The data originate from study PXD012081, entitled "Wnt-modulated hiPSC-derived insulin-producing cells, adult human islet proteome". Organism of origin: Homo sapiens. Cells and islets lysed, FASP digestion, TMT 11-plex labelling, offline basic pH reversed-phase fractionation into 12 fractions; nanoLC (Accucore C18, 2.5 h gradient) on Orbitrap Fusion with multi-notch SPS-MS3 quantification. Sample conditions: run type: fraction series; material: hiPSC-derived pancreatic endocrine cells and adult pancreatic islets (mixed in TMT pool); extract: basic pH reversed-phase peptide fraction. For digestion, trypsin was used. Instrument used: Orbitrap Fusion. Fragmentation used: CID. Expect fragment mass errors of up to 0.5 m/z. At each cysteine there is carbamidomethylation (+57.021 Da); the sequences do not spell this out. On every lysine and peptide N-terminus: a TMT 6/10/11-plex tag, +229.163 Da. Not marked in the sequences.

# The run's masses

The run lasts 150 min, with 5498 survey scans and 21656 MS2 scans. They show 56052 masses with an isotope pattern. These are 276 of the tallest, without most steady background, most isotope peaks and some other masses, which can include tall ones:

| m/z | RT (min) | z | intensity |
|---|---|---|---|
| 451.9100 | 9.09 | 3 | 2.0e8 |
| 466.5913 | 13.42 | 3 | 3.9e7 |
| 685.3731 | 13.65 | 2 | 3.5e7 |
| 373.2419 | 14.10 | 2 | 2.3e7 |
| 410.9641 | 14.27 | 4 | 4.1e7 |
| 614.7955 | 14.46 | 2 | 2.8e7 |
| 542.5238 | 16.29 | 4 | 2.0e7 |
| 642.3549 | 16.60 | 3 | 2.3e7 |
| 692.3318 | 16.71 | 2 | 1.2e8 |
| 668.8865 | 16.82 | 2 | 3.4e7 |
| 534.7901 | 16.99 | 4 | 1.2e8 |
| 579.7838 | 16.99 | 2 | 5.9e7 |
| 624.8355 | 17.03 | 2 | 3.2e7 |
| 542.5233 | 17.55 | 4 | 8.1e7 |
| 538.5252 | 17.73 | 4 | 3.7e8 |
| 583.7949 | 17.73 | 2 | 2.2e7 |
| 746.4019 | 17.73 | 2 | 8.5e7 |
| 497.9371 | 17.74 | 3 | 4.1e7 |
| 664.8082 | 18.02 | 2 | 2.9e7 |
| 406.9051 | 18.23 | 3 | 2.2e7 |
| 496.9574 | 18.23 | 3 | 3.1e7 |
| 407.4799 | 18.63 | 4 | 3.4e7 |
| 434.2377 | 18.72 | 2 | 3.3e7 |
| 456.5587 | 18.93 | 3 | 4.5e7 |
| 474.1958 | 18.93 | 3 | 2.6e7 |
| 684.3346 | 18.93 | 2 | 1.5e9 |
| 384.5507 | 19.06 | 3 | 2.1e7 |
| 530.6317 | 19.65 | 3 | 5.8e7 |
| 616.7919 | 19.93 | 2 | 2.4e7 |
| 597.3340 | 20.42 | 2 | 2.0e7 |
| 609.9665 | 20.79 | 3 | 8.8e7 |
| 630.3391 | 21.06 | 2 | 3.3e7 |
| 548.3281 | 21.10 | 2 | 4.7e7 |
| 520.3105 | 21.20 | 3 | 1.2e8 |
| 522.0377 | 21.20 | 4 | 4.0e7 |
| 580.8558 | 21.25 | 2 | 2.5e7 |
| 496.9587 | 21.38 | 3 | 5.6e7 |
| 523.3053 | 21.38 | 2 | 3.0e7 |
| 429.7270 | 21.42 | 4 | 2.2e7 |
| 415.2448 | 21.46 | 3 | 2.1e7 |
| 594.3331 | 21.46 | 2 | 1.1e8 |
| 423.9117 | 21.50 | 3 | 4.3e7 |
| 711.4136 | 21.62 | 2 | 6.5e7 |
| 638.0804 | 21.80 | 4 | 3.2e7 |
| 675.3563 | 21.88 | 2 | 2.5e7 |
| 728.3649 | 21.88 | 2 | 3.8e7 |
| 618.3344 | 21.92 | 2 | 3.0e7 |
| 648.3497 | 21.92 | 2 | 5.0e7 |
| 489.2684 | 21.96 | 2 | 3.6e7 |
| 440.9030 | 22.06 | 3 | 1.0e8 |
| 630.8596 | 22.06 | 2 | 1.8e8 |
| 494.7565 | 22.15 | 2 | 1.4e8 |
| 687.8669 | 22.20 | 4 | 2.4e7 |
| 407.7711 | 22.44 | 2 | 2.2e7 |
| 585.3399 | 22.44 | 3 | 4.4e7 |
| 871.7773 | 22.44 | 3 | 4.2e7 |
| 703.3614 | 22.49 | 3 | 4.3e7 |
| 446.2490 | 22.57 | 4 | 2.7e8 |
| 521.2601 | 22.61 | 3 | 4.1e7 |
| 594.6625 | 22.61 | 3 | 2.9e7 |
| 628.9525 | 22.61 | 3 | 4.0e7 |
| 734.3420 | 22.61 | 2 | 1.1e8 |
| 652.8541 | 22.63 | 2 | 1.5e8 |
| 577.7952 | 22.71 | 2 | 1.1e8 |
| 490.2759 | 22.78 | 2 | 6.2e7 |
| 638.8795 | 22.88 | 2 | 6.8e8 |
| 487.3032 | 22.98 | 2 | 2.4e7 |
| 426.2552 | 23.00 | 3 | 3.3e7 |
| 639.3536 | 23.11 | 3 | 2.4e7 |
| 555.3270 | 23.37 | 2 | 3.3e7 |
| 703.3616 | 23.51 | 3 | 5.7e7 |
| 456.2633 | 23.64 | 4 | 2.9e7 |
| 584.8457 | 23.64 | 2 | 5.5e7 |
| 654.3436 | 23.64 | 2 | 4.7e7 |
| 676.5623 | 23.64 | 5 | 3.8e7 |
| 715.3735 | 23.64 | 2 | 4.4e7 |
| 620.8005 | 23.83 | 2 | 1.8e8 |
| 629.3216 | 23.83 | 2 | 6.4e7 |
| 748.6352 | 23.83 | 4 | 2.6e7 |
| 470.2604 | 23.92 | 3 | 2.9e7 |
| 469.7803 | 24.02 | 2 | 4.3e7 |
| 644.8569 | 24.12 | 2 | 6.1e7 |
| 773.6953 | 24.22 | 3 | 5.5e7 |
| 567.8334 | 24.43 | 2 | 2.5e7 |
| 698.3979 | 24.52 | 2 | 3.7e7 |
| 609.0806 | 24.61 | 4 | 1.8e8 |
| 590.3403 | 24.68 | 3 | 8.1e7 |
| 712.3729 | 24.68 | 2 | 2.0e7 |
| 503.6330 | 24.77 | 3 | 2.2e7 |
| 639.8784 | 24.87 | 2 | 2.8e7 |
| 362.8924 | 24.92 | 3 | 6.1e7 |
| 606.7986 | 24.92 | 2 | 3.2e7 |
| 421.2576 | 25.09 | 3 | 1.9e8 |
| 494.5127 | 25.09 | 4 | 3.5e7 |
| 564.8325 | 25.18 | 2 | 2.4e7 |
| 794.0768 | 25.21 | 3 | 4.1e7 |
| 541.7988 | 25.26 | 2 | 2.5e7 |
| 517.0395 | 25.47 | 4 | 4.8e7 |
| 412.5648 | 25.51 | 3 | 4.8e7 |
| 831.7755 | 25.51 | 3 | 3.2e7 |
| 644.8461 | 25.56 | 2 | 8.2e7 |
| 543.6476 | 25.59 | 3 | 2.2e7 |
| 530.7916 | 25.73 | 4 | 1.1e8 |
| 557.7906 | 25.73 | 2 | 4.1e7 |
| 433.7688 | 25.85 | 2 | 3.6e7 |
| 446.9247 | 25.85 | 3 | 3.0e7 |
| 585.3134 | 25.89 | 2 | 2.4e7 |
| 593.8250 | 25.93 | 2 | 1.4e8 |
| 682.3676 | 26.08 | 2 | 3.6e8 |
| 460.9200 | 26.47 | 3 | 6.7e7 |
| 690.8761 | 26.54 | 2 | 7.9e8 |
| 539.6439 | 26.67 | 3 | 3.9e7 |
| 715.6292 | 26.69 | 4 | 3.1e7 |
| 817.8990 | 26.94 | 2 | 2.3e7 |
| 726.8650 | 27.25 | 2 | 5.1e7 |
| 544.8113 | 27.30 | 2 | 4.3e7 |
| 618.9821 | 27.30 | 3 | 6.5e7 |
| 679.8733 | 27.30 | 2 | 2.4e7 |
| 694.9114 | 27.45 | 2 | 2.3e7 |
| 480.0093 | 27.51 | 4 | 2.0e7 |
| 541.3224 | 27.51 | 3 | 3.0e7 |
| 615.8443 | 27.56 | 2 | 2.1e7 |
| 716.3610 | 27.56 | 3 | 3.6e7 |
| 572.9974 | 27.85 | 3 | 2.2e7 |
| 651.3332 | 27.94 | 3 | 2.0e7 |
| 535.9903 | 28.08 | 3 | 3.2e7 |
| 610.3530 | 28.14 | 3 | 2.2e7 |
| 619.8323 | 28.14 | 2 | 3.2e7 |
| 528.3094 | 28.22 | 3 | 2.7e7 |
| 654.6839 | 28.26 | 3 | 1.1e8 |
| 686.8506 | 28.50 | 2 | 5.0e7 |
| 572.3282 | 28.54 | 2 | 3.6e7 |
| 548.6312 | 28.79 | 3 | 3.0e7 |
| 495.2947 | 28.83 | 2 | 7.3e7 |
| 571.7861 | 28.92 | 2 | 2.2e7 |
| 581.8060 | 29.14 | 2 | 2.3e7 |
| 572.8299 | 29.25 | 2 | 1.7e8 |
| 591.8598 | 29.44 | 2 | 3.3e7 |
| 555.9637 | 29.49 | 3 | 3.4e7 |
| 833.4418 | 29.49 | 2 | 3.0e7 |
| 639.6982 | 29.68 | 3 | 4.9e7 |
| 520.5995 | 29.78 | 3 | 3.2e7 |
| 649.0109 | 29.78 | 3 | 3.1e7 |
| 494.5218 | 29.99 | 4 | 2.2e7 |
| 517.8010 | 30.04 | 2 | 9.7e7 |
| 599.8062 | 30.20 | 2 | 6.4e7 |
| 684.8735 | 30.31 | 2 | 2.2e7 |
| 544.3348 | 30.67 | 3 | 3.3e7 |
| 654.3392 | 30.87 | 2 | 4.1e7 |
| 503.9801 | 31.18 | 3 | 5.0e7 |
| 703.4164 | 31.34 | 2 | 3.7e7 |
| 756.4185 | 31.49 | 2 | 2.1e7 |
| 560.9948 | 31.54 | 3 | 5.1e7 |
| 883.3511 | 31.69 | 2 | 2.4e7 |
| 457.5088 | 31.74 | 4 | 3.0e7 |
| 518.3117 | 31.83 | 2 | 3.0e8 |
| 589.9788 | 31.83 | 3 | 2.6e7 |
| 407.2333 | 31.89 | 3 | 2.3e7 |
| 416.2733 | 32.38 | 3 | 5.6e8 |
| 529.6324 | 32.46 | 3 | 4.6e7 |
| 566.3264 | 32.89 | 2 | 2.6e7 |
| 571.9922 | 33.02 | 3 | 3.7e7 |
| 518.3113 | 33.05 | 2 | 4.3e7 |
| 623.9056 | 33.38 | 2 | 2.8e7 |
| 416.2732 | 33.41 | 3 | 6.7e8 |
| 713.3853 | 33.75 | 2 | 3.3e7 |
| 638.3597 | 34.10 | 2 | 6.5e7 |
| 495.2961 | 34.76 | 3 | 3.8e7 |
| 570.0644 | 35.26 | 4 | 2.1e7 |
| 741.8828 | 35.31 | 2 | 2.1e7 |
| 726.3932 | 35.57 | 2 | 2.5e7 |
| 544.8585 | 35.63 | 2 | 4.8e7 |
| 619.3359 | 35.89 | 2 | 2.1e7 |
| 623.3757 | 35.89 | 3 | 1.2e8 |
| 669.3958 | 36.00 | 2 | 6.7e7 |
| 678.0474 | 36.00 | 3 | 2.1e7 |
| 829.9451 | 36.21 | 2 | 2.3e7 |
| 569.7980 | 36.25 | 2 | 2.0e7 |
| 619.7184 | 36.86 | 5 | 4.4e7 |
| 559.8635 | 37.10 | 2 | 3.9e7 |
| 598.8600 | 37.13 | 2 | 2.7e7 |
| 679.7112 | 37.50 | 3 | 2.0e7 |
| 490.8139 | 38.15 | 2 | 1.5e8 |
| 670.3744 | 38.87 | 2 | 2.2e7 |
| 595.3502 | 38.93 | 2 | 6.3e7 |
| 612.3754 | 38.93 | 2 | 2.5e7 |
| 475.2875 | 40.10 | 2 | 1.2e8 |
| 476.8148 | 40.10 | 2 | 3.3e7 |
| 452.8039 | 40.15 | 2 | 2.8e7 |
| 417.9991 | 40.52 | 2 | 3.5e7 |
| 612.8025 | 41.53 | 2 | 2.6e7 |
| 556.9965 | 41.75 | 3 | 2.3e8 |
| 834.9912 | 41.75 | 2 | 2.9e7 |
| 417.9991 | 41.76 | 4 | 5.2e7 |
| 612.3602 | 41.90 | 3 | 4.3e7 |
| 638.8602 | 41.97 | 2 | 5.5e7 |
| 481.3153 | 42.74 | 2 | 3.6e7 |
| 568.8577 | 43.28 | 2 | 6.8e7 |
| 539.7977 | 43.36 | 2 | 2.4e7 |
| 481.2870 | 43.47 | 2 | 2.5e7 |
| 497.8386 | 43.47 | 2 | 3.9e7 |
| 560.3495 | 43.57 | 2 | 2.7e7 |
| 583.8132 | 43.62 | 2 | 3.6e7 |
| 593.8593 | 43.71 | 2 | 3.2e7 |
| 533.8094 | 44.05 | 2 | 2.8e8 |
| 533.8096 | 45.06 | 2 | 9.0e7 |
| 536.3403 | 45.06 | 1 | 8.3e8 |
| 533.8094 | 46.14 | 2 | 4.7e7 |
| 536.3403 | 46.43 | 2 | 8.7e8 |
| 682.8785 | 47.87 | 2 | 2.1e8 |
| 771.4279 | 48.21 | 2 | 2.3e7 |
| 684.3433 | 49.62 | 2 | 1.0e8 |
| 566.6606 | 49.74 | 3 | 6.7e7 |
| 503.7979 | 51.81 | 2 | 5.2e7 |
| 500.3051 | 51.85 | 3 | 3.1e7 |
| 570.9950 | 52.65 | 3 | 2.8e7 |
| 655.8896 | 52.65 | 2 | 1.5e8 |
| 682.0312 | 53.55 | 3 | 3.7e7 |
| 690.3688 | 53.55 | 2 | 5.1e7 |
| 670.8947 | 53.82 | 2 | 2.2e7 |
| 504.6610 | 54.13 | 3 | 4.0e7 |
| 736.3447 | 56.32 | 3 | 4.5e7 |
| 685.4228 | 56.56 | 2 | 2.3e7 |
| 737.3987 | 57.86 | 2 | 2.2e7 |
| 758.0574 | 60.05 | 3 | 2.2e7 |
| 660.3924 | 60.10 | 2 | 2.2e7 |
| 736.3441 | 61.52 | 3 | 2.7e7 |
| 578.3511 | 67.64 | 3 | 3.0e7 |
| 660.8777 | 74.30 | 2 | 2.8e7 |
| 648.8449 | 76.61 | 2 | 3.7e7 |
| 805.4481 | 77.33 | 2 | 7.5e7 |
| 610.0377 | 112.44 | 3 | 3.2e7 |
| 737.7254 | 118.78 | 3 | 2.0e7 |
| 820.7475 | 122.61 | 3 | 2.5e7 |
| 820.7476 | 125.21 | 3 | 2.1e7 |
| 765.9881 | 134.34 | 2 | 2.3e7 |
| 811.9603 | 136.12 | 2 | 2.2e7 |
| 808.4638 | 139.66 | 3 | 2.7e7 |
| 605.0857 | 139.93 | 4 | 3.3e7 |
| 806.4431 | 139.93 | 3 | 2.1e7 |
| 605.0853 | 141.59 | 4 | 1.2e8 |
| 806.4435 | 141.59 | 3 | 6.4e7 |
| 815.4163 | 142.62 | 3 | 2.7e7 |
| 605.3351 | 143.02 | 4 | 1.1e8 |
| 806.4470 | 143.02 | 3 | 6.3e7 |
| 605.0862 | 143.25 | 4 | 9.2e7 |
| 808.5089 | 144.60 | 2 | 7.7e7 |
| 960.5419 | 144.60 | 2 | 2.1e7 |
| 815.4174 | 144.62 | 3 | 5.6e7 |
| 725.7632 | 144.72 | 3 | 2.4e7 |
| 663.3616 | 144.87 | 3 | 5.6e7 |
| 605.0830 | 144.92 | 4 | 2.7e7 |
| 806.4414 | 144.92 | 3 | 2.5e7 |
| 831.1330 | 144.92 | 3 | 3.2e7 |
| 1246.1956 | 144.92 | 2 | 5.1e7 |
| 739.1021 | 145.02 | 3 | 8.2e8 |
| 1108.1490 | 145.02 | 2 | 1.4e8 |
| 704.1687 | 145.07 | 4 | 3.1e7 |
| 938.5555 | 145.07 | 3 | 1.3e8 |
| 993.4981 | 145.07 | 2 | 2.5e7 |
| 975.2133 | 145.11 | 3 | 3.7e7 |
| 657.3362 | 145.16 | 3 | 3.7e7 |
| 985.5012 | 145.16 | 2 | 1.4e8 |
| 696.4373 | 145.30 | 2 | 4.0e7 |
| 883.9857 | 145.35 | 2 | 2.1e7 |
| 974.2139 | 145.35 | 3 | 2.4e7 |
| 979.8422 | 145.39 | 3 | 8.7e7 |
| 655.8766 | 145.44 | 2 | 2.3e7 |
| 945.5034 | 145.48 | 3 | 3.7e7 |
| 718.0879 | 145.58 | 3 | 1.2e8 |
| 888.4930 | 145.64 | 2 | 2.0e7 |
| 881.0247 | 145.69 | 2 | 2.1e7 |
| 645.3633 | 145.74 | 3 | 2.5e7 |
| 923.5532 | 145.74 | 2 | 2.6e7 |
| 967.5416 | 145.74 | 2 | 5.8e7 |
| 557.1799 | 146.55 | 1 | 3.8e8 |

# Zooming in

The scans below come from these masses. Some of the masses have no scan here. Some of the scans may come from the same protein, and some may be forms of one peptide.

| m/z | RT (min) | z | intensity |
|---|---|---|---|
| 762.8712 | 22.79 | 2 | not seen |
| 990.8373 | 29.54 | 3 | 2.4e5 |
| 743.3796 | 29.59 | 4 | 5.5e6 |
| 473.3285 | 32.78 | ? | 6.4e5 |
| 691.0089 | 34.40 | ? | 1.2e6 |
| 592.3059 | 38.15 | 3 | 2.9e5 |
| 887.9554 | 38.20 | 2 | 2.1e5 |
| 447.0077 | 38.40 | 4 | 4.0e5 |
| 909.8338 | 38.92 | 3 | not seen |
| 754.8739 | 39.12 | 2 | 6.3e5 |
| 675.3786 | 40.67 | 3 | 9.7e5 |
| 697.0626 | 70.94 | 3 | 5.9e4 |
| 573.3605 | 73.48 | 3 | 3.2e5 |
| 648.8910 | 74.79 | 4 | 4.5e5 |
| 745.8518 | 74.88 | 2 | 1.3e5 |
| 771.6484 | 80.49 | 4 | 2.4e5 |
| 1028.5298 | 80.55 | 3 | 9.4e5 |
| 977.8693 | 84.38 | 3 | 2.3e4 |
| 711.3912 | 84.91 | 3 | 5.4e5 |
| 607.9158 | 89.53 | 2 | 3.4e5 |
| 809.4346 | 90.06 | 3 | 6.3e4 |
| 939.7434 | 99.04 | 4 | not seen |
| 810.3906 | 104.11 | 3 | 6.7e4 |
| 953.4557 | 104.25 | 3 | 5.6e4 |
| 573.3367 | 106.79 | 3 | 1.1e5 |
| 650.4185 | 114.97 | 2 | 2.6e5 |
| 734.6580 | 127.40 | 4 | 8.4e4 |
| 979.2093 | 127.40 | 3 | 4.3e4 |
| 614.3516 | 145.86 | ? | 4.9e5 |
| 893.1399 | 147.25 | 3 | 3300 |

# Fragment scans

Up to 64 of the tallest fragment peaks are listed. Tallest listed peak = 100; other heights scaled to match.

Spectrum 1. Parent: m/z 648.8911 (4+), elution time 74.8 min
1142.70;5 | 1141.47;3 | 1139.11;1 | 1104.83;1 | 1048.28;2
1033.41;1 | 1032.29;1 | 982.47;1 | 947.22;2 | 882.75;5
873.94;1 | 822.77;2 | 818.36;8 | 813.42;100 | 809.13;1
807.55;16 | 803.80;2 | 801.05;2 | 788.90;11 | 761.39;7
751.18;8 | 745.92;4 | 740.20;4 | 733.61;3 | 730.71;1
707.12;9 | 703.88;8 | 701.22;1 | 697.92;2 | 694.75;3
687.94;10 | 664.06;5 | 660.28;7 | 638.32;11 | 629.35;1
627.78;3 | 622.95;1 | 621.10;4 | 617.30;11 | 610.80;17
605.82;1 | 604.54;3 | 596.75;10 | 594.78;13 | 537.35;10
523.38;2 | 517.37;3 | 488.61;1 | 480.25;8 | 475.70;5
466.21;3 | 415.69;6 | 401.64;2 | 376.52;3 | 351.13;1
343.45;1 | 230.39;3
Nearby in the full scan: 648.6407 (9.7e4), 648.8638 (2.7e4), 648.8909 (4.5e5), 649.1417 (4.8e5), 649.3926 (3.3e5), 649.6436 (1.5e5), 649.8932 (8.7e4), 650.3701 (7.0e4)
Likeliest peptide: IKEENFVSPKEEVK
Match confidence: confident, 99%
Assignments: 376.52 [y1] | 604.54 [y3] | 733.61 [y4] | 594.78 [y6(2+)] | 638.32 [y7(2+)] | 818.36 [y10(2+)] | 882.75 [y11(2+)] | 480.25 [b4(2+)] | 610.80 [b6(2+)] | 703.88 [b8(2+)] | 707.12 [b12(3+)]

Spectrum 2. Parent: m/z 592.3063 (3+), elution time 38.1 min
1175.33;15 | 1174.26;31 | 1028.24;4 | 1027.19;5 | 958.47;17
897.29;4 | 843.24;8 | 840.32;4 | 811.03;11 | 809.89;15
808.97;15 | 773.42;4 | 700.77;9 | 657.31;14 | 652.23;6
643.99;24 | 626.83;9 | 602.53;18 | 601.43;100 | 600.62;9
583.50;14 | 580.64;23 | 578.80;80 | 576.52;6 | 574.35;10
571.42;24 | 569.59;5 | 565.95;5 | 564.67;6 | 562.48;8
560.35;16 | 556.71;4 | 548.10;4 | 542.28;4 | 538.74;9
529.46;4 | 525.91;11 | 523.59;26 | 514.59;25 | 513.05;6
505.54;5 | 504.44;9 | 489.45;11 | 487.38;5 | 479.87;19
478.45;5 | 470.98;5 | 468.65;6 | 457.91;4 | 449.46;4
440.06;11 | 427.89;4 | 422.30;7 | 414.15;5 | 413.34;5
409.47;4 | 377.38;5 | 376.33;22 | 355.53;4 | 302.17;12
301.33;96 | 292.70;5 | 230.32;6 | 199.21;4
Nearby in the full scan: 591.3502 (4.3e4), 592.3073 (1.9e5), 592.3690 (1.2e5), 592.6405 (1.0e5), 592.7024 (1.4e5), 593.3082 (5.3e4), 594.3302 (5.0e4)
Likeliest peptide: APDGSWDSEPQK
Match confidence: confident, 99%
Assignments: 376.33 [y1] | 504.44 [y2] | 601.43 [y3] | 657.31 [b5] | 422.30 [b6(2+)] | 958.47 [b7] | 479.87 [b7(2+)] | 523.59 [b8(2+)] | 700.77 [b11(2+)] | 487.38 [y2-NH3] | 583.50 [y3-H2O] | 457.91 [y6-H2O(2+)] | 413.34 [b6-H2O(2+)] | 578.80 [b9-H2O(2+)] | 301.33 [b1 or y3(2+)] | 377.38 [y1+i] | 602.53 [y3+i]

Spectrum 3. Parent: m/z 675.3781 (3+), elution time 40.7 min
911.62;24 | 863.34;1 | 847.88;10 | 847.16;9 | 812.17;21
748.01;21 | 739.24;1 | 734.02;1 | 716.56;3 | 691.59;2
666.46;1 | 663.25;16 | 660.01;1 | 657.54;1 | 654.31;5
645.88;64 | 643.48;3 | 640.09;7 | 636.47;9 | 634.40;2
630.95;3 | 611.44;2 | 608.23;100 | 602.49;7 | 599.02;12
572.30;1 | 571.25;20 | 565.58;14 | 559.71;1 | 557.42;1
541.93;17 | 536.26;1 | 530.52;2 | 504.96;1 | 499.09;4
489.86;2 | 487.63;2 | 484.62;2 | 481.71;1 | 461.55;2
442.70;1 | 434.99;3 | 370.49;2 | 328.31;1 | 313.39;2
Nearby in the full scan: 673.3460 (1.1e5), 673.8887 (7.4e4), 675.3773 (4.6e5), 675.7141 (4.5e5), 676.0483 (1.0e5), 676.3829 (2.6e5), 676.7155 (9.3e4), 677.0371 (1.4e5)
Likeliest peptide: NHEEEVKGLQAQIA
Match confidence: confident, 99%
Assignments: 434.99 [b5(2+)] | 663.25 [b7(2+)] | 691.59 [b8(2+)] | 748.01 [b9(2+)] | 499.09 [b9(3+)] | 812.17 [b10(2+)] | 541.93 [b10(3+)] | 847.88 [b11(2+)] | 565.58 [b11(3+)] | 911.62 [b12(2+)] | 608.23 [b12(3+)] | 645.88 [b13(3+)] | 634.40 [y10-H2O(2+)]

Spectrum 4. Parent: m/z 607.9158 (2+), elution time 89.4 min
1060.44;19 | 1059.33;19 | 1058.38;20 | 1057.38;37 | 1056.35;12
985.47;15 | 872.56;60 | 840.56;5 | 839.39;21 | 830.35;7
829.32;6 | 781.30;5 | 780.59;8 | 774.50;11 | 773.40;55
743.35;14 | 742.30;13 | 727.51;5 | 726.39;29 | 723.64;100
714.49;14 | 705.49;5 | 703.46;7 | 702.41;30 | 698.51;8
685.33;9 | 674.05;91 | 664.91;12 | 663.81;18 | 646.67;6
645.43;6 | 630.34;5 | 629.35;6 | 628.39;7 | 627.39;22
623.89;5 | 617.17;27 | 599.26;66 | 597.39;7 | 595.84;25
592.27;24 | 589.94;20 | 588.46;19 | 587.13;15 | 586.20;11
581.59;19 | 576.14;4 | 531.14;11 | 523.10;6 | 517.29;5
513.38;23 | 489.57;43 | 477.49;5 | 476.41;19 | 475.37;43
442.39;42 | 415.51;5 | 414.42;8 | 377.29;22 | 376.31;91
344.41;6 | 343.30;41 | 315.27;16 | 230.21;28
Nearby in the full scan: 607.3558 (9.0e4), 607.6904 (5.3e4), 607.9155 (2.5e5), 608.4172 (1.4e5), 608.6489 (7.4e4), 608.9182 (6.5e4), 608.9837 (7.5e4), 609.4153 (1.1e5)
Likeliest peptide: LVANVLK
Match confidence: confident, 99%
Assignments: 376.31 [y1] | 489.57 [y2] | 588.46 [y3] | 702.41 [y4] | 773.40 [y5] | 872.56 [y6] | 343.30 [b1] | 442.39 [b2] | 513.38 [b3] | 627.39 [b4] | 726.39 [b5] | 839.39 [b6] | 315.27 [a1] | 414.42 [a2] | 599.26 [precursor-H2O(2+)] | 377.29 [y1+i] | 628.39 [b4+i] | 703.46 [y4+i] | 727.51 [b5+i] | 774.50 [y5+i] | 840.56 [b6+i]

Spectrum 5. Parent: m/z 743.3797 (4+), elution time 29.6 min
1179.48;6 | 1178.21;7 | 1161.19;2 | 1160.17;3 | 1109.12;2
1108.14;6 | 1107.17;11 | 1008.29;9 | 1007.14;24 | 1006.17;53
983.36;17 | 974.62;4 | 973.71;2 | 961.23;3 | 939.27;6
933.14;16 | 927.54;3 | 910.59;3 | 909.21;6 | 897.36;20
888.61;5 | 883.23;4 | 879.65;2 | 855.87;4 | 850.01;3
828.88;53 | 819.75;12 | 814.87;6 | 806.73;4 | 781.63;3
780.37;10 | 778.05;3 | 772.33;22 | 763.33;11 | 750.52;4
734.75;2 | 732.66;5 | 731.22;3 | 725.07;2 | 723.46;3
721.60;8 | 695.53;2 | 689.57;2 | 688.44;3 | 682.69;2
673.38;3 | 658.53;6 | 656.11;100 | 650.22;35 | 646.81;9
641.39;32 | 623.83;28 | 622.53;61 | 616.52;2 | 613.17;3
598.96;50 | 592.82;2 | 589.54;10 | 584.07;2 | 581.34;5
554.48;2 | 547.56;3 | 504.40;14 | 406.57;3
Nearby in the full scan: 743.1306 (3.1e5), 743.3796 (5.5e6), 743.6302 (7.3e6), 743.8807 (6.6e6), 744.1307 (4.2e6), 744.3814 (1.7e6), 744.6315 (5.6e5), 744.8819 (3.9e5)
Likeliest peptide: ENSGAAEKPVTIHATPEGTSEACR
Match confidence: confident, 99%
Assignments: 780.37 [y7] | 909.21 [y8] | 1006.17 [y9] | 1107.17 [y10] | 1178.21 [y11] | 589.54 [y11(2+)] | 814.87 [y15(2+)] | 623.83 [b8(2+)] | 772.33 [b11(2+)] | 828.88 [b12(2+)] | 897.36 [b13(2+)] | 983.36 [b15(2+)] | 598.96 [b4-H2O] | 819.75 [b12-NH3(2+) or b12-H2O(2+)] | 1007.14 [y9+i] | 1108.14 [y10+i]

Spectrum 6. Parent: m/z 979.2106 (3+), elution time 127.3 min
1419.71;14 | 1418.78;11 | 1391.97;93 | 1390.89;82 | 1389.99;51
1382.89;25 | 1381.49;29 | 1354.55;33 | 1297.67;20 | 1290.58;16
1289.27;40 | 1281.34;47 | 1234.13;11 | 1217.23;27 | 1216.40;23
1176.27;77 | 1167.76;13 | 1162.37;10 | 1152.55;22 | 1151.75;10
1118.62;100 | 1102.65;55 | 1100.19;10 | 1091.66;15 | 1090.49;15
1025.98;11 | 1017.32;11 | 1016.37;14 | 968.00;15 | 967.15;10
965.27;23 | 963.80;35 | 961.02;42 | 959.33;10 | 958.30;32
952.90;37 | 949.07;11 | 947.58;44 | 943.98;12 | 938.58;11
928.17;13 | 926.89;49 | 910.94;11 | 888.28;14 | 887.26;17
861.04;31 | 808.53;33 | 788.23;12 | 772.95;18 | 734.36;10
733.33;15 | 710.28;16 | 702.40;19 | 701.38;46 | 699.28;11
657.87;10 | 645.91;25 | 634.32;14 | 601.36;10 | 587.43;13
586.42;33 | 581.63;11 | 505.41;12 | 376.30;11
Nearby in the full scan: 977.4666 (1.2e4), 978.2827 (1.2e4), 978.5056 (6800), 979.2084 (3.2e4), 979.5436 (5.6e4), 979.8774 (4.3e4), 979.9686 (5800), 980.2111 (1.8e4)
Likeliest peptide: LQDDSVETVTSIEQAKVEEK
Match confidence: confident, 98%
Assignments: 376.30 [y1] | 505.41 [y2] | 634.32 [y3] | 733.33 [y4] | 1090.49 [y5] | 581.63 [y6(2+)] | 1418.78 [y8] | 961.02 [y13(2+)] | 1118.62 [y16(2+)] | 1297.67 [y19(2+)] | 586.42 [b3] | 701.38 [b4] | 788.23 [b5] | 1151.75 [b17(2+)] | 1216.40 [b18(2+)] | 1016.37 [b7 or y14-H2O(2+)] | 587.43 [b3+i] | 702.40 [b4+i]

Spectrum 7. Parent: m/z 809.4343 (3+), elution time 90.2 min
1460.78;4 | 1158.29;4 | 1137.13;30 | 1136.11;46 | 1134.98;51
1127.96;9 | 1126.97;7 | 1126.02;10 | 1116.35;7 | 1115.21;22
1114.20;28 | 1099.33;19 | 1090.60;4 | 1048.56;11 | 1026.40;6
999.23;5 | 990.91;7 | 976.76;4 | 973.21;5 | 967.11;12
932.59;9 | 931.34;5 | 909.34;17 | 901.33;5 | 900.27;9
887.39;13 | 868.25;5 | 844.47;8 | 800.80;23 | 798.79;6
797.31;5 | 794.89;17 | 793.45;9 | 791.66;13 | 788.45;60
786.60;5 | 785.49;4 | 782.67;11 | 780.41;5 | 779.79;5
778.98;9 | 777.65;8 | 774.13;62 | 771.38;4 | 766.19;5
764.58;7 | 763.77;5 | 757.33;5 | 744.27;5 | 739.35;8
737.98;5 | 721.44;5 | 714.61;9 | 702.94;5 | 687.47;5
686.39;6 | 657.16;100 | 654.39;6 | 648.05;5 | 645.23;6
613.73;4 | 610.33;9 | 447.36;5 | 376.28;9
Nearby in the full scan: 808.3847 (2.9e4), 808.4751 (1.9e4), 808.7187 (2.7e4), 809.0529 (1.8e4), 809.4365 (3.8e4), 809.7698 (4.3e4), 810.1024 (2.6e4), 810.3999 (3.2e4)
Likeliest peptide: TYCFVVDSKEEYAK
Match confidence: confident, 99%
Assignments: 376.28 [y1] | 447.36 [y2] | 610.33 [y3] | 739.35 [y4] | 868.25 [y5] | 657.16 [y7(2+)] | 714.61 [y8(2+)] | 763.77 [y9(2+)] | 887.39 [y11(2+)] | 967.11 [y12(2+)] | 1048.56 [y13(2+)] | 654.39 [b3] | 900.27 [b5] | 999.23 [b6] | 844.47 [b10(2+)] | 909.34 [b11(2+)] | 721.44 [y4-H2O] | 901.33 [b5+i]

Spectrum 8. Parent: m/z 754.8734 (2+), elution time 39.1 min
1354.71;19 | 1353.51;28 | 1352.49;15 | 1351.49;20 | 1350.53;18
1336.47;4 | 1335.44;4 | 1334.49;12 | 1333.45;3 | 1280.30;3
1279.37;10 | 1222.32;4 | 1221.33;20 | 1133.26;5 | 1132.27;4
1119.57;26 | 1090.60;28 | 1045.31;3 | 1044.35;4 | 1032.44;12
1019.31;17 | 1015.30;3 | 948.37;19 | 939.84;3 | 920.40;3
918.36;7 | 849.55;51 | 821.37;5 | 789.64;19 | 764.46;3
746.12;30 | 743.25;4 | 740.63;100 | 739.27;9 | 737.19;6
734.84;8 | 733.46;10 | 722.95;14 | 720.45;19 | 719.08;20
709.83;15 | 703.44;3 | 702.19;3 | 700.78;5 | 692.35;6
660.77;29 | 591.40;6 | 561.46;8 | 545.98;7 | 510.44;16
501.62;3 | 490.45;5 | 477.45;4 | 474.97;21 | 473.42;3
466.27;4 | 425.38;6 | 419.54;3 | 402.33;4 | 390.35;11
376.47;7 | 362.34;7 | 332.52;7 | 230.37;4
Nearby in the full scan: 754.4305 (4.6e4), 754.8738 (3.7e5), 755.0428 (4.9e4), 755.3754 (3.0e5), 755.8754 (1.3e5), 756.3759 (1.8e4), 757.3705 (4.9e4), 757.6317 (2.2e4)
Likeliest peptide: CSNEEVAAMIR
Match confidence: confident, 99%
Assignments: 419.54 [y3] | 490.45 [y4] | 561.46 [y5] | 789.64 [y7] | 1032.44 [y9] | 1119.57 [y10] | 390.35 [b1] | 477.45 [b2] | 591.40 [b3] | 720.45 [b4] | 849.55 [b5] | 948.37 [b6] | 1019.31 [b7] | 1090.60 [b8] | 1334.49 [b10] | 402.33 [y3-NH3] | 473.42 [y4-NH3] | 703.44 [b4-NH3] | 362.34 [a1] | 692.35 [a4] | 821.37 [a5] | 920.40 [a6] | 746.12 [precursor-H2O(2+)] | 1335.44 [b10+i]

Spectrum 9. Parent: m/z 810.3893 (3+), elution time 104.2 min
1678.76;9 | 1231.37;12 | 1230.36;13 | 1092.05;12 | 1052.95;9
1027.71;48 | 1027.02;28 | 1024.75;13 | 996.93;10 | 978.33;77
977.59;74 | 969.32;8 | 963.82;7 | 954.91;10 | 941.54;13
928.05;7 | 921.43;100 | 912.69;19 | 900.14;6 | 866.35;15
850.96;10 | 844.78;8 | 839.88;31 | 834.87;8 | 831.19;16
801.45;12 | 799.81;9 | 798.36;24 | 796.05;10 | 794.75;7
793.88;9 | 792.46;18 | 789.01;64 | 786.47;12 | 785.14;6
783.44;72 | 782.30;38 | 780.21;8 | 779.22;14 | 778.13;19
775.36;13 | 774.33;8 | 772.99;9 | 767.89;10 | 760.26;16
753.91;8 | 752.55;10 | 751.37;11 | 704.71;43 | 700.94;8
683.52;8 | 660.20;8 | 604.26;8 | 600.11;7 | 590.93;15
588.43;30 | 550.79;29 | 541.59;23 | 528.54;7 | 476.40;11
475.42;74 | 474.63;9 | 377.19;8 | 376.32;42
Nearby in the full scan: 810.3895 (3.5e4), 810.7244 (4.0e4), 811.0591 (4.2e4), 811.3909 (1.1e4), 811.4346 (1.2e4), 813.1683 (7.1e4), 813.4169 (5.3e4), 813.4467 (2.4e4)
Likeliest peptide: VYNDGYDDDNYDYIVK
Match confidence: confident, 99%
Assignments: 376.32 [y1] | 475.42 [y2] | 588.43 [y3] | 751.37 [y4] | 866.35 [y5] | 941.54 [b6] | 700.94 [b10(2+)] | 782.30 [b11(2+)] | 1678.76 [b12] | 839.88 [b12(2+)] | 921.43 [b13(2+)] | 978.33 [b14(2+)] | 1027.71 [b15(2+)] | 760.26 [b5-H2O] | 912.69 [y13(2+) or b13-H2O(2+)] | 377.19 [y1+i] | 476.40 [y2+i]

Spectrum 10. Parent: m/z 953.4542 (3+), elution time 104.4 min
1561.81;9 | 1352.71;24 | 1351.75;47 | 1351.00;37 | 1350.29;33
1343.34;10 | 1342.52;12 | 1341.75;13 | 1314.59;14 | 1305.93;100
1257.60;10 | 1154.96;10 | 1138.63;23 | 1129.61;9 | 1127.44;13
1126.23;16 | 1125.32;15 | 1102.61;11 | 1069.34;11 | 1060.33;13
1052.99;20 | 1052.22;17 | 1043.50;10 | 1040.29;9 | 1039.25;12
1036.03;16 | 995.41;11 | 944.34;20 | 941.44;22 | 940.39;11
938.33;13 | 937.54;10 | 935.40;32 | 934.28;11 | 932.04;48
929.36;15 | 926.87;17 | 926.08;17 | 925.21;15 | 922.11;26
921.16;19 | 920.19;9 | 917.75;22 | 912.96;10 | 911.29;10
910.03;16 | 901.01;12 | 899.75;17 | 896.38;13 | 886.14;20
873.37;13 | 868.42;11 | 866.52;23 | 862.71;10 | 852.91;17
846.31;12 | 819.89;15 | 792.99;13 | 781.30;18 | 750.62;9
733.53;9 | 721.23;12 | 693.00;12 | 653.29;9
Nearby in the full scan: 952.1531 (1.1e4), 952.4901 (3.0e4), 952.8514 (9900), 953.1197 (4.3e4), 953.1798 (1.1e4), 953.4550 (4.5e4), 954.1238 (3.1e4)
Likeliest peptide: unassigned

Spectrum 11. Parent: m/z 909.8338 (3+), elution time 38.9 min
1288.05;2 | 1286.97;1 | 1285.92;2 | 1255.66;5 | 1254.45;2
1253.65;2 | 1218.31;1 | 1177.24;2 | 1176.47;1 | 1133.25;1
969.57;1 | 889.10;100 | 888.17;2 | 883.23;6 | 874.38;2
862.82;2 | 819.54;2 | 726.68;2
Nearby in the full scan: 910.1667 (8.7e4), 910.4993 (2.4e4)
Likeliest peptide: M[+15.9949]SQSIIVSGESGAGKTENTK
Match confidence: tentative, 60%
Assignments: 862.82 [y13(2+)]

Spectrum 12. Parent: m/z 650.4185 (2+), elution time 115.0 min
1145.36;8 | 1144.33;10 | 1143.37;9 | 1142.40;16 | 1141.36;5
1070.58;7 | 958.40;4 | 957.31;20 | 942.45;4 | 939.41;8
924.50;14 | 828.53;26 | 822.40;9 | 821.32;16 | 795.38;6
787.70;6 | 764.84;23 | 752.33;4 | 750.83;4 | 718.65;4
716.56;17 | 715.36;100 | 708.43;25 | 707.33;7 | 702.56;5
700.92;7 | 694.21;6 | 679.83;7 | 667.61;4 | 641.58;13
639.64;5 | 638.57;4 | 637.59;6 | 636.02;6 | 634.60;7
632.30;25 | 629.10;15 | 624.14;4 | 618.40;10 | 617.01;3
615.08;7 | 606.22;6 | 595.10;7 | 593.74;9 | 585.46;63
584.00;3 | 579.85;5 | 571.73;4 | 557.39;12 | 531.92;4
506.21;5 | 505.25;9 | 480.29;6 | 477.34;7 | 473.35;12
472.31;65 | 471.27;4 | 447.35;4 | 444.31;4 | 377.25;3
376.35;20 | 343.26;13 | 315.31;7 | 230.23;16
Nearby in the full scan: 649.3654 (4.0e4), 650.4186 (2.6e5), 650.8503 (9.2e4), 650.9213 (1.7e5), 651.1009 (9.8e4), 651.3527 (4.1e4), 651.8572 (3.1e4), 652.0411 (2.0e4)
Likeliest peptide: IEIPLEK
Match confidence: confident, 99%
Assignments: 376.35 [y1] | 505.25 [y2] | 618.40 [y3] | 715.36 [y4] | 828.53 [y5] | 343.26 [b1] | 472.31 [b2] | 585.46 [b3] | 795.38 [b5] | 924.50 [b6] | 315.31 [a1] | 444.31 [a2] | 557.39 [a3] | 641.58 [precursor-H2O(2+)] | 377.25 [y1+i] | 473.35 [b2+i]

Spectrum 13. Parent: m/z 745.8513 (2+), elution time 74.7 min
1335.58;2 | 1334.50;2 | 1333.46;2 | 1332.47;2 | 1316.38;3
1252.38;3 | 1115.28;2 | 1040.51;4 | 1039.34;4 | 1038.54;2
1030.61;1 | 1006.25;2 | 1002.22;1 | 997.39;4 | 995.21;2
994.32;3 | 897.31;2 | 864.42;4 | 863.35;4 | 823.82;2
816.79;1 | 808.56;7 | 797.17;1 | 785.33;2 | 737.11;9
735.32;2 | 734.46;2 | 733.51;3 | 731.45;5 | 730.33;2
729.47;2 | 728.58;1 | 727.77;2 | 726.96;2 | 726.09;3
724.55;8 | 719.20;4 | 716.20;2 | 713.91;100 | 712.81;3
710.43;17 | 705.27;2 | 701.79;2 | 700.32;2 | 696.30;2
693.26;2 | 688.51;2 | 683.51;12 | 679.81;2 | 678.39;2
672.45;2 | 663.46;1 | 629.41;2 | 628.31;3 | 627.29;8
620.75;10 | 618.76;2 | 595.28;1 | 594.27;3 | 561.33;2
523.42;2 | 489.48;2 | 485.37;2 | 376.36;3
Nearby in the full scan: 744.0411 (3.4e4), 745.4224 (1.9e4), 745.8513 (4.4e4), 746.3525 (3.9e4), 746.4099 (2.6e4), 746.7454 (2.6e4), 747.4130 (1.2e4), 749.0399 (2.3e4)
Likeliest peptide: M[+15.9949]ANMDFVFDR
Match confidence: leaning, 65%
Competing matches: MANM[+15.9949]DFVFDR, doubtful, 25%
The site of the modification is ambiguous.
Assignments under the best match: 683.51 [y5] | 808.56 [b5] | 737.11 [precursor-H2O(2+)]

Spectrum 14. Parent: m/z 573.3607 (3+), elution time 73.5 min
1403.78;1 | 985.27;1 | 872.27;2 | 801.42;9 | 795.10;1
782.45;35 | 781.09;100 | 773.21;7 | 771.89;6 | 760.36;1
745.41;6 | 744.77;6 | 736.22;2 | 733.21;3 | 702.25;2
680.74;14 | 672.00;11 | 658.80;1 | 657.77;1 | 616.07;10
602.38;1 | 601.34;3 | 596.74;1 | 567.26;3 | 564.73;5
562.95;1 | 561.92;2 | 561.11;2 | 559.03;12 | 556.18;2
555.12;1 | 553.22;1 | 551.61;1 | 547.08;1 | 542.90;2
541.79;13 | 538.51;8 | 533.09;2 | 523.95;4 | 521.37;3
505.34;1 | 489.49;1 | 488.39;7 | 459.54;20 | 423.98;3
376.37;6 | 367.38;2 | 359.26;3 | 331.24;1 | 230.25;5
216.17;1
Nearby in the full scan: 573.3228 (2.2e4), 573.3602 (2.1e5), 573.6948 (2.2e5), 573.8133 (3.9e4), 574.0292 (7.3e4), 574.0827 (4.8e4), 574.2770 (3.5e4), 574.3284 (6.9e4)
Likeliest peptide: EELAEALKK
Match confidence: confident, 99%
Assignments: 376.37 [y1] | 423.98 [y3(2+)] | 459.54 [y4(2+)] | 523.95 [y5(2+)] | 559.03 [y6(2+)] | 616.07 [y7(2+)] | 680.74 [y8(2+)] | 488.39 [b2] | 601.34 [b3] | 801.42 [b5] | 872.27 [b6] | 672.00 [b8(2+)] | 489.49 [b2+i] | 602.38 [b3+i]

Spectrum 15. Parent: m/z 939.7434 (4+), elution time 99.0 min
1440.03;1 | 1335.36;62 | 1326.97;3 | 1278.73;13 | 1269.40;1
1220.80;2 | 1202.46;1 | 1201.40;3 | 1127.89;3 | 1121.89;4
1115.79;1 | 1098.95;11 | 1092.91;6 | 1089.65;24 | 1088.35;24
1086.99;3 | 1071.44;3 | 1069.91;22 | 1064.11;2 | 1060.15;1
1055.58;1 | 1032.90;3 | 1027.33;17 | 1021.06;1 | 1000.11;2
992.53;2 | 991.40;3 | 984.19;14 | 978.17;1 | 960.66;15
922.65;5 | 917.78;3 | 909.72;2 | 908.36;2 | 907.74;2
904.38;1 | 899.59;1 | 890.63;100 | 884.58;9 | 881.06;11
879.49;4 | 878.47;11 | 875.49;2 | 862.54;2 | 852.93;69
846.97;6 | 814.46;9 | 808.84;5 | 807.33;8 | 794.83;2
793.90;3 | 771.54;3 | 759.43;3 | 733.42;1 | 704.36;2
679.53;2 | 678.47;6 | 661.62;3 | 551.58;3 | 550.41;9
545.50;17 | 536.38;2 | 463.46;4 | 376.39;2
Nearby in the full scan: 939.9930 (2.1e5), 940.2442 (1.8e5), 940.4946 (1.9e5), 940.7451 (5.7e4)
Likeliest peptide: LSDVDANTAIKHEEQSNEDIPIAEQSSK
Match confidence: confident, 99%
Assignments: 376.39 [y1] | 463.46 [y2] | 550.41 [y3] | 678.47 [y4] | 807.33 [y5] | 878.47 [y6] | 1088.35 [y8] | 881.06 [y19(3+)] | 545.50 [b3] | 759.43 [b5] | 793.90 [b11(2+)] | 814.46 [b18(3+)] | 960.66 [b22(3+)] | 984.19 [b23(3+)] | 1069.91 [b25(3+)] | 1027.33 [b24(3+) or b8-H2O] | 1098.95 [b16(2+) or b26(3+)] | 551.58 [y3+i] | 679.53 [y4+i] | 879.49 [y6+i]

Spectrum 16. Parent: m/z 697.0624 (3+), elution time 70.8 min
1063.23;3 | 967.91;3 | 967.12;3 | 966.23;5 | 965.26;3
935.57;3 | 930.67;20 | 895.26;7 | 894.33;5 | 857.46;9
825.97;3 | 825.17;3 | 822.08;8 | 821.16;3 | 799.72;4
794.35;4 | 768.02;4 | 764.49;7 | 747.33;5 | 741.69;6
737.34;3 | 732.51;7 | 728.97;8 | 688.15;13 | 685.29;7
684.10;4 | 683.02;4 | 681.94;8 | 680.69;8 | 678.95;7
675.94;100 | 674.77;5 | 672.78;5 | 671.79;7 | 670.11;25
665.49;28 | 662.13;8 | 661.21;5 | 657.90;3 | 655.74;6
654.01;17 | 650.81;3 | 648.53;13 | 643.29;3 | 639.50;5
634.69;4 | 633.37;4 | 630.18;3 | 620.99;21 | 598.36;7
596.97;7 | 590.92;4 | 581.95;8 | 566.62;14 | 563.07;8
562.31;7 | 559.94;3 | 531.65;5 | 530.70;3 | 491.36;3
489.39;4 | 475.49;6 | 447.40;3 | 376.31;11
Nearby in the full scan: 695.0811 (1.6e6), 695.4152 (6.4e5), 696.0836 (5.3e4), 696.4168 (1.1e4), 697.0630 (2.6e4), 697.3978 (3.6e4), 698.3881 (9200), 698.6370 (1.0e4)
Likeliest peptide: KYNIM[+15.9949]AFNAADK
Match confidence: confident, 99%
Assignments: 376.31 [y1] | 491.36 [y2] | 562.31 [y3] | 633.37 [y4] | 747.33 [y5] | 670.11 [y10(2+)] | 563.07 [b5(2+)] | 728.97 [b8(2+)] | 857.46 [b11(2+)] | 732.51 [b2-H2O]

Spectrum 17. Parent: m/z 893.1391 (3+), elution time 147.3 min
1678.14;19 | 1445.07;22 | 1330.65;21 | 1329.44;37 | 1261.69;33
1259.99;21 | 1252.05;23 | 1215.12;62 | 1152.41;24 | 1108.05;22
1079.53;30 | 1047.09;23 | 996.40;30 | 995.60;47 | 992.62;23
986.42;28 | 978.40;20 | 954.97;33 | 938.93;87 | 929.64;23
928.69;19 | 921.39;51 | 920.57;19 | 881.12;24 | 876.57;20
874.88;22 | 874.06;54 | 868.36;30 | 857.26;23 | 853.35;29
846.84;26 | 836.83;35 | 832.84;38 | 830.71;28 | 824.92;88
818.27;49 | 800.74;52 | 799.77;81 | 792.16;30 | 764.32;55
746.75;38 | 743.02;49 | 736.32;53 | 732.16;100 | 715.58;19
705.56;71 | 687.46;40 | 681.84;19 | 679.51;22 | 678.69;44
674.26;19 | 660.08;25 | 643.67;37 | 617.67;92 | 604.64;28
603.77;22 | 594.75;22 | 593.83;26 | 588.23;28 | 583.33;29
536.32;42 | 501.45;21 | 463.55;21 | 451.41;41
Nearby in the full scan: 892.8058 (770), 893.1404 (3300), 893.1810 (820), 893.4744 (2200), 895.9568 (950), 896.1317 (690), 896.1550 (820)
Likeliest peptide: AVCGFHLGYLDGEVELVSGVVAR at M+1
Match confidence: confident, 99%
Assignments: 501.45 [y5] | 588.23 [y6] | 687.46 [y7] | 929.64 [y9] | 764.32 [b5] | 451.41 [b6(2+)] | 536.32 [b8(2+)] | 732.16 [b11(2+)] | 824.92 [b13(2+)] | 938.93 [b15(2+)] | 995.60 [b16(2+)] | 1252.05 [b22(2+)]

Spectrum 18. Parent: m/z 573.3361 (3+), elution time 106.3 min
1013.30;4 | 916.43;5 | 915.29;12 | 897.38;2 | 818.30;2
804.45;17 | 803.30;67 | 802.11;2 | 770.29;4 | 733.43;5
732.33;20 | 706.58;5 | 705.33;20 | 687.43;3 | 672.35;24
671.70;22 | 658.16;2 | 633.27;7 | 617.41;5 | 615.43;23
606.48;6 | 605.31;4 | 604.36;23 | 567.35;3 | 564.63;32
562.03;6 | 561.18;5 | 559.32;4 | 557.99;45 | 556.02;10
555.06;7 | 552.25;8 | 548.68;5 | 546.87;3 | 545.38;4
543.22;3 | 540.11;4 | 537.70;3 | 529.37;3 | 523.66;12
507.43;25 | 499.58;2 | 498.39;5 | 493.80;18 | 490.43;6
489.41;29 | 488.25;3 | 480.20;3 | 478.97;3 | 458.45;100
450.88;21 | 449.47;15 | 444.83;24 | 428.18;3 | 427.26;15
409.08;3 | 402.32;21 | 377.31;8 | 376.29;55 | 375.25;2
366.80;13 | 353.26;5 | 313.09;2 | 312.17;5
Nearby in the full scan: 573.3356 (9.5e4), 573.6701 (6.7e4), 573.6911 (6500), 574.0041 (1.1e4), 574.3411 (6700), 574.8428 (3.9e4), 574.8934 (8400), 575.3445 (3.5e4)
Likeliest peptide: CGSVVAPITDLK
Match confidence: confident, 99%
Assignments: 376.29 [y1] | 489.41 [y2] | 604.36 [y3] | 705.33 [y4] | 915.29 [y6] | 458.45 [y6(2+)] | 493.80 [y7(2+)] | 633.27 [b4] | 732.33 [b5] | 366.80 [b5(2+)] | 803.30 [b6] | 402.32 [b6(2+)] | 450.88 [b7(2+)] | 507.43 [b8(2+)] | 557.99 [b9(2+)] | 615.43 [b10(2+)] | 672.35 [b11(2+)] | 687.43 [y4-H2O] | 449.47 [y6-H2O(2+)] | 377.31 [y1+i] | 490.43 [y2+i] | 605.31 [y3+i] | 733.43 [b5+i] | 804.45 [b6+i] | 916.43 [y6+i]

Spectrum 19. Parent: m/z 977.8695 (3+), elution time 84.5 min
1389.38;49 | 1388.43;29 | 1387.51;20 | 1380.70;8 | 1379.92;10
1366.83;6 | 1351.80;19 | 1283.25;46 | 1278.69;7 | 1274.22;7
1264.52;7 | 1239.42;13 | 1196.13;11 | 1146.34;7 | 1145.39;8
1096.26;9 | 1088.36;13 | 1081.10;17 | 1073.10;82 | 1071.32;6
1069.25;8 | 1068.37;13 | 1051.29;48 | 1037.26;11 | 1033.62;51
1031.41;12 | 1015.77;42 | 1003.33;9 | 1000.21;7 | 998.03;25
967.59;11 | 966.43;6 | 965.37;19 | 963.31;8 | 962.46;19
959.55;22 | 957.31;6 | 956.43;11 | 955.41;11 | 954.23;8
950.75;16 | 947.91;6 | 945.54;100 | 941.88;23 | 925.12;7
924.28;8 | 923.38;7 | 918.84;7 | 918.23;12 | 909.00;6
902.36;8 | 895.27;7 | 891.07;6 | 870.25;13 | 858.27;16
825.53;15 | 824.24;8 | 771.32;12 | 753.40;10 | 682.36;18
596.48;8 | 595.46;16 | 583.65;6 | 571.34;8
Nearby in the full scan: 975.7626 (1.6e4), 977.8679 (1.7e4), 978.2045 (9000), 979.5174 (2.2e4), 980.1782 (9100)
Likeliest peptide: HSSTEVLLSVTGEQYGRPISGQK
Match confidence: confident, 99%
Assignments: 825.53 [y13(2+)] | 918.84 [y15(2+)] | 1081.10 [y18(2+)] | 1196.13 [y20(2+)] | 1283.25 [y22(2+)] | 771.32 [b5] | 959.55 [b16(2+)] | 1278.69 [b22(2+)] | 1274.22 [y22-H2O(2+)] | 753.40 [b5-H2O]

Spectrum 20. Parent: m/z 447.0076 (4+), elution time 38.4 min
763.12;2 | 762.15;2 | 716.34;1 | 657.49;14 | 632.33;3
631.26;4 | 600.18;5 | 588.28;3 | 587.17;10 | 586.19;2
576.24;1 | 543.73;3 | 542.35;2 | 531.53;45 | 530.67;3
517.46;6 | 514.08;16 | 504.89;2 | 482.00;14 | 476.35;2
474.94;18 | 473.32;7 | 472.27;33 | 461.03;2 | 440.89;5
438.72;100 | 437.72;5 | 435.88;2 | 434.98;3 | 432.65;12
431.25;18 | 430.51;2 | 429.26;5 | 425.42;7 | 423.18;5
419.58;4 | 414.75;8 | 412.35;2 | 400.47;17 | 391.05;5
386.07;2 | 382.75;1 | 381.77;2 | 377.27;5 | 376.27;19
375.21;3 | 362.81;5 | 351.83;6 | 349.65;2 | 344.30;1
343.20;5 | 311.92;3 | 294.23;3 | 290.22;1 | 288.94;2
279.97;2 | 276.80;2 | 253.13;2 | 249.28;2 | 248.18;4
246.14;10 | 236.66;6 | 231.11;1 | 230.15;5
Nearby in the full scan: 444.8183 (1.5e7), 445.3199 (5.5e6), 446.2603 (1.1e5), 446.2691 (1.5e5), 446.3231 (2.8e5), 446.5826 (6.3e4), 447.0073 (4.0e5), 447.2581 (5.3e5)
Likeliest peptide: KDFVLHDPEAR
Match confidence: confident, 99%
Assignments: 246.14 [y2] | 375.21 [y3] | 472.27 [y4] | 587.17 [y5] | 362.81 [y6(2+)] | 474.94 [b4(2+)] | 531.53 [b5(2+)] | 657.49 [b7(2+)] | 438.72 [b7(3+)] | 514.08 [b9(3+)] | 400.47 [y10(3+) or b6(3+)] | 473.32 [y4+i] | 588.28 [y5+i]

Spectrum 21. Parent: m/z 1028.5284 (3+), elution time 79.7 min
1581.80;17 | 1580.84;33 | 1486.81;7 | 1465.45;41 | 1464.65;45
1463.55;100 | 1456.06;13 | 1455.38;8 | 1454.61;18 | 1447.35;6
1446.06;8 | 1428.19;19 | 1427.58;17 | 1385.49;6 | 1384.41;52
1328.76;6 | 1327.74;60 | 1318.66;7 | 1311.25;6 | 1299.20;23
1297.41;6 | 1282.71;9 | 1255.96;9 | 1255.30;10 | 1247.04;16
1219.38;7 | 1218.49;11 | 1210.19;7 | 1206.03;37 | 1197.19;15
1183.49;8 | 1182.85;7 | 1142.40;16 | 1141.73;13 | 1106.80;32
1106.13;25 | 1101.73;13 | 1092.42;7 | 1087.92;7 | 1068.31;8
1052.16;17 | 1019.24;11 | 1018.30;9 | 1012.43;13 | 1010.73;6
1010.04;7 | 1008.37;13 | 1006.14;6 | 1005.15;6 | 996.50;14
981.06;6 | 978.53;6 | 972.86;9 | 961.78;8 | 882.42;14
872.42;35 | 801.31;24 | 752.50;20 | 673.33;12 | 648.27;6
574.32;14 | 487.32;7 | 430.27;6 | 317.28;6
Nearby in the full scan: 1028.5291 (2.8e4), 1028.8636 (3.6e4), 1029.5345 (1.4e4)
Likeliest peptide: SLGSVQAPSYGARPVSSAASVYAGAGGSGSR
Match confidence: confident, 99%
Assignments: 648.27 [y8] | 882.42 [y10] | 1068.31 [y12] | 1297.41 [y15] | 1580.84 [y18] | 1106.80 [y24(2+)] | 1142.40 [y25(2+)] | 1206.03 [y26(2+)] | 1255.96 [y27(2+)] | 1299.20 [y28(2+)] | 1327.74 [y29(2+)] | 317.28 [b1] | 430.27 [b2] | 487.32 [b3] | 574.32 [b4] | 673.33 [b5] | 872.42 [b7] | 752.50 [b13(2+)] | 972.86 [b18(2+)] | 1008.37 [b19(2+)] | 1052.16 [b20(2+)] | 1101.73 [b21(2+)] | 1183.49 [b22(2+)] | 1218.49 [b23(2+)] | 1282.71 [b25(2+)] | 1311.25 [b26(2+)] | 1197.19 [y26-H2O(2+)] | 1318.66 [y29-H2O(2+)] | 1486.81 [b13-NH3] | 801.31 [b6 or b14(2+)] | 1384.41 [y30(2+) or y16] | 1581.80 [y18+i]

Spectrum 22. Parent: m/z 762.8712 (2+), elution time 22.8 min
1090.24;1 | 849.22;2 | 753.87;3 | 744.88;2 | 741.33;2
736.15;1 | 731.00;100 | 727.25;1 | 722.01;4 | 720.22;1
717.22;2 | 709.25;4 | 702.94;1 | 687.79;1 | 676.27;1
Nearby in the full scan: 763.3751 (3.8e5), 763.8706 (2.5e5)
Likeliest peptide: CSNEEVAAM[+15.9949]IR
Match confidence: fairly confident, 90%
Assignments: 849.22 [b5] | 753.87 [precursor-H2O(2+)]

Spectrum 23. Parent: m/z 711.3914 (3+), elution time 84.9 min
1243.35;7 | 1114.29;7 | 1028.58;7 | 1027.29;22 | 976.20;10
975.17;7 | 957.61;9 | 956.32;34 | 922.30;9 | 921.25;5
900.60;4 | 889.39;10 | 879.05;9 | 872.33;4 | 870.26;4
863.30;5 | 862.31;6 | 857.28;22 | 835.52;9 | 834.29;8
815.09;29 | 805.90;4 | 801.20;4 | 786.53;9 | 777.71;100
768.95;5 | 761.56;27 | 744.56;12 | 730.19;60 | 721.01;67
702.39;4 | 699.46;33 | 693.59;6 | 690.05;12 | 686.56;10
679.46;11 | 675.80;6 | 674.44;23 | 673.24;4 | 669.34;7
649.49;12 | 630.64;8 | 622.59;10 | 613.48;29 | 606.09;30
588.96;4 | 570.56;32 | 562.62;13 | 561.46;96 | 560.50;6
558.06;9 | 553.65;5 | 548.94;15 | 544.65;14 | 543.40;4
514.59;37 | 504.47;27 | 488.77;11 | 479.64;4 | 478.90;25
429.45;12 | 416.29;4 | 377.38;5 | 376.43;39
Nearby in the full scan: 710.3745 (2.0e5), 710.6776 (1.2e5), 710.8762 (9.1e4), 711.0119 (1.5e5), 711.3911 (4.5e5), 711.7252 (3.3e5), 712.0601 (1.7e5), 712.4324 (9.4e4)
Likeliest peptide: GAAAEDIVASEQSLGQK
Match confidence: confident, 99%
Assignments: 376.43 [y1] | 504.47 [y2] | 561.46 [y3] | 674.44 [y4] | 761.56 [y5] | 889.39 [y6] | 553.65 [y8(2+)] | 588.96 [y9(2+)] | 478.90 [b8(2+)] | 514.59 [b9(2+)] | 558.06 [b10(2+)] | 622.59 [b11(2+)] | 730.19 [b13(2+)] | 786.53 [b14(2+)] | 815.09 [b15(2+)] | 543.40 [y3-H2O] | 548.94 [b10-H2O(2+)] | 613.48 [b11-H2O(2+)] | 721.01 [b13-H2O(2+)] | 777.71 [b14-H2O(2+)] | 870.26 [b16-H2O(2+)] | 429.45 [b3 or b7(2+)] | 744.56 [b6 or y5-NH3] | 879.05 [b16(2+) or y15-H2O(2+)] | 377.38 [y1+i] | 562.62 [y3+i]

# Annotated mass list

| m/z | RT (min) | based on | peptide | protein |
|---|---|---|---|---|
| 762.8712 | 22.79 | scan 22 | CSNEEVAAM[+15.9949]IR | INF2 |
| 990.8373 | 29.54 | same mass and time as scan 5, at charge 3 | ENSGAAEKPVTIHATPEGTSEACR | IGF2BP2 |
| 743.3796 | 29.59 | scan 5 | ENSGAAEKPVTIHATPEGTSEACR | IGF2BP2 |
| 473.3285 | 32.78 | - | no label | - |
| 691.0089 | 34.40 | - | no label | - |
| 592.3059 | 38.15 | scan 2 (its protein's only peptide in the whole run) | APDGSWDSEPQK | ARHGEF10 (rests on one peptide) |
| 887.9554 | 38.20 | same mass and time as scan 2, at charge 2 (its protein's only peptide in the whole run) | APDGSWDSEPQK | ARHGEF10 (rests on one peptide) |
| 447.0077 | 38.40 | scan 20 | KDFVLHDPEAR | DPP10 |
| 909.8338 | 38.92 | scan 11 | M[+15.9949]SQSIIVSGESGAGKTENTK (uncertain) | MYO6, if the peptide is right |
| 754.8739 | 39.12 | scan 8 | CSNEEVAAMIR | INF2 |
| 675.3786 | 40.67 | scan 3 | NHEEEVKGLQAQIA | KRT18 (or a close relative) |
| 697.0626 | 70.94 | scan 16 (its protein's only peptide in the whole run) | KYNIM[+15.9949]AFNAADK | GTF2F1 (rests on one peptide) |
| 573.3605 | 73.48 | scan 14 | EELAEALKK | MCM4 |
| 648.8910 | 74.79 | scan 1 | IKEENFVSPKEEVK | IGF2BP3 |
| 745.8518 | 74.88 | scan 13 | M[+15.9949]ANMDFVFDR (site uncertain) | CMTR1 |
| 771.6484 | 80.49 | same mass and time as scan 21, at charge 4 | SLGSVQAPSYGARPVSSAASVYAGAGGSGSR | KRT18 (or a close relative) |
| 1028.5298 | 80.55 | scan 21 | SLGSVQAPSYGARPVSSAASVYAGAGGSGSR | KRT18 (or a close relative) |
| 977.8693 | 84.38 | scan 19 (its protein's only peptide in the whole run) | HSSTEVLLSVTGEQYGRPISGQK | SDF2 (rests on one peptide) |
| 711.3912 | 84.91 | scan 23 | GAAAEDIVASEQSLGQK | MCM4 |
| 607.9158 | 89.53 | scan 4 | LVANVLK | CLCN6 |
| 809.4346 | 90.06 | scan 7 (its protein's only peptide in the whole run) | TYCFVVDSKEEYAK | MYH3 (rests on one peptide) |
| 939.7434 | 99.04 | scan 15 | LSDVDANTAIKHEEQSNEDIPIAEQSSK | TP53BP1 |
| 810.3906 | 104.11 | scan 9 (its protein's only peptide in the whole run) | VYNDGYDDDNYDYIVK | DYRK1A (rests on one peptide) |
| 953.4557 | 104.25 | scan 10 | no label | - |
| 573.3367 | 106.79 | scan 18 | CGSVVAPITDLK | DPP10 |
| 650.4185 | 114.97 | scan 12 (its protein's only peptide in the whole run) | IEIPLEK | FZD3 (rests on one peptide) |
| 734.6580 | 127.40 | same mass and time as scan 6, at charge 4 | LQDDSVETVTSIEQAKVEEK | FNTB |
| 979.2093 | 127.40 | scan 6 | LQDDSVETVTSIEQAKVEEK | FNTB |
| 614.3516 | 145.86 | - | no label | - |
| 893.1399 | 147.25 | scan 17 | AVCGFHLGYLDGEVELVSGVVAR at M+1 | VAT1 |

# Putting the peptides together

- Scans 3 and 21: 2 peptides of Keratin, type I cytoskeletal 18 (KRT18, P05783). These scans cover residues 15-45 and 216-229 of its 430 residues.
- Scans 14 and 23: 2 peptides of DNA replication licensing factor MCM4 (MCM4, P33991). These scans cover residues 133-149 and 799-807 of its 863 residues.
- Scans 18 and 20: 2 peptides of Inactive dipeptidyl peptidase 10 (DPP10, Q8N608). These scans cover residues 77-87 and 670-681 of its 796 residues.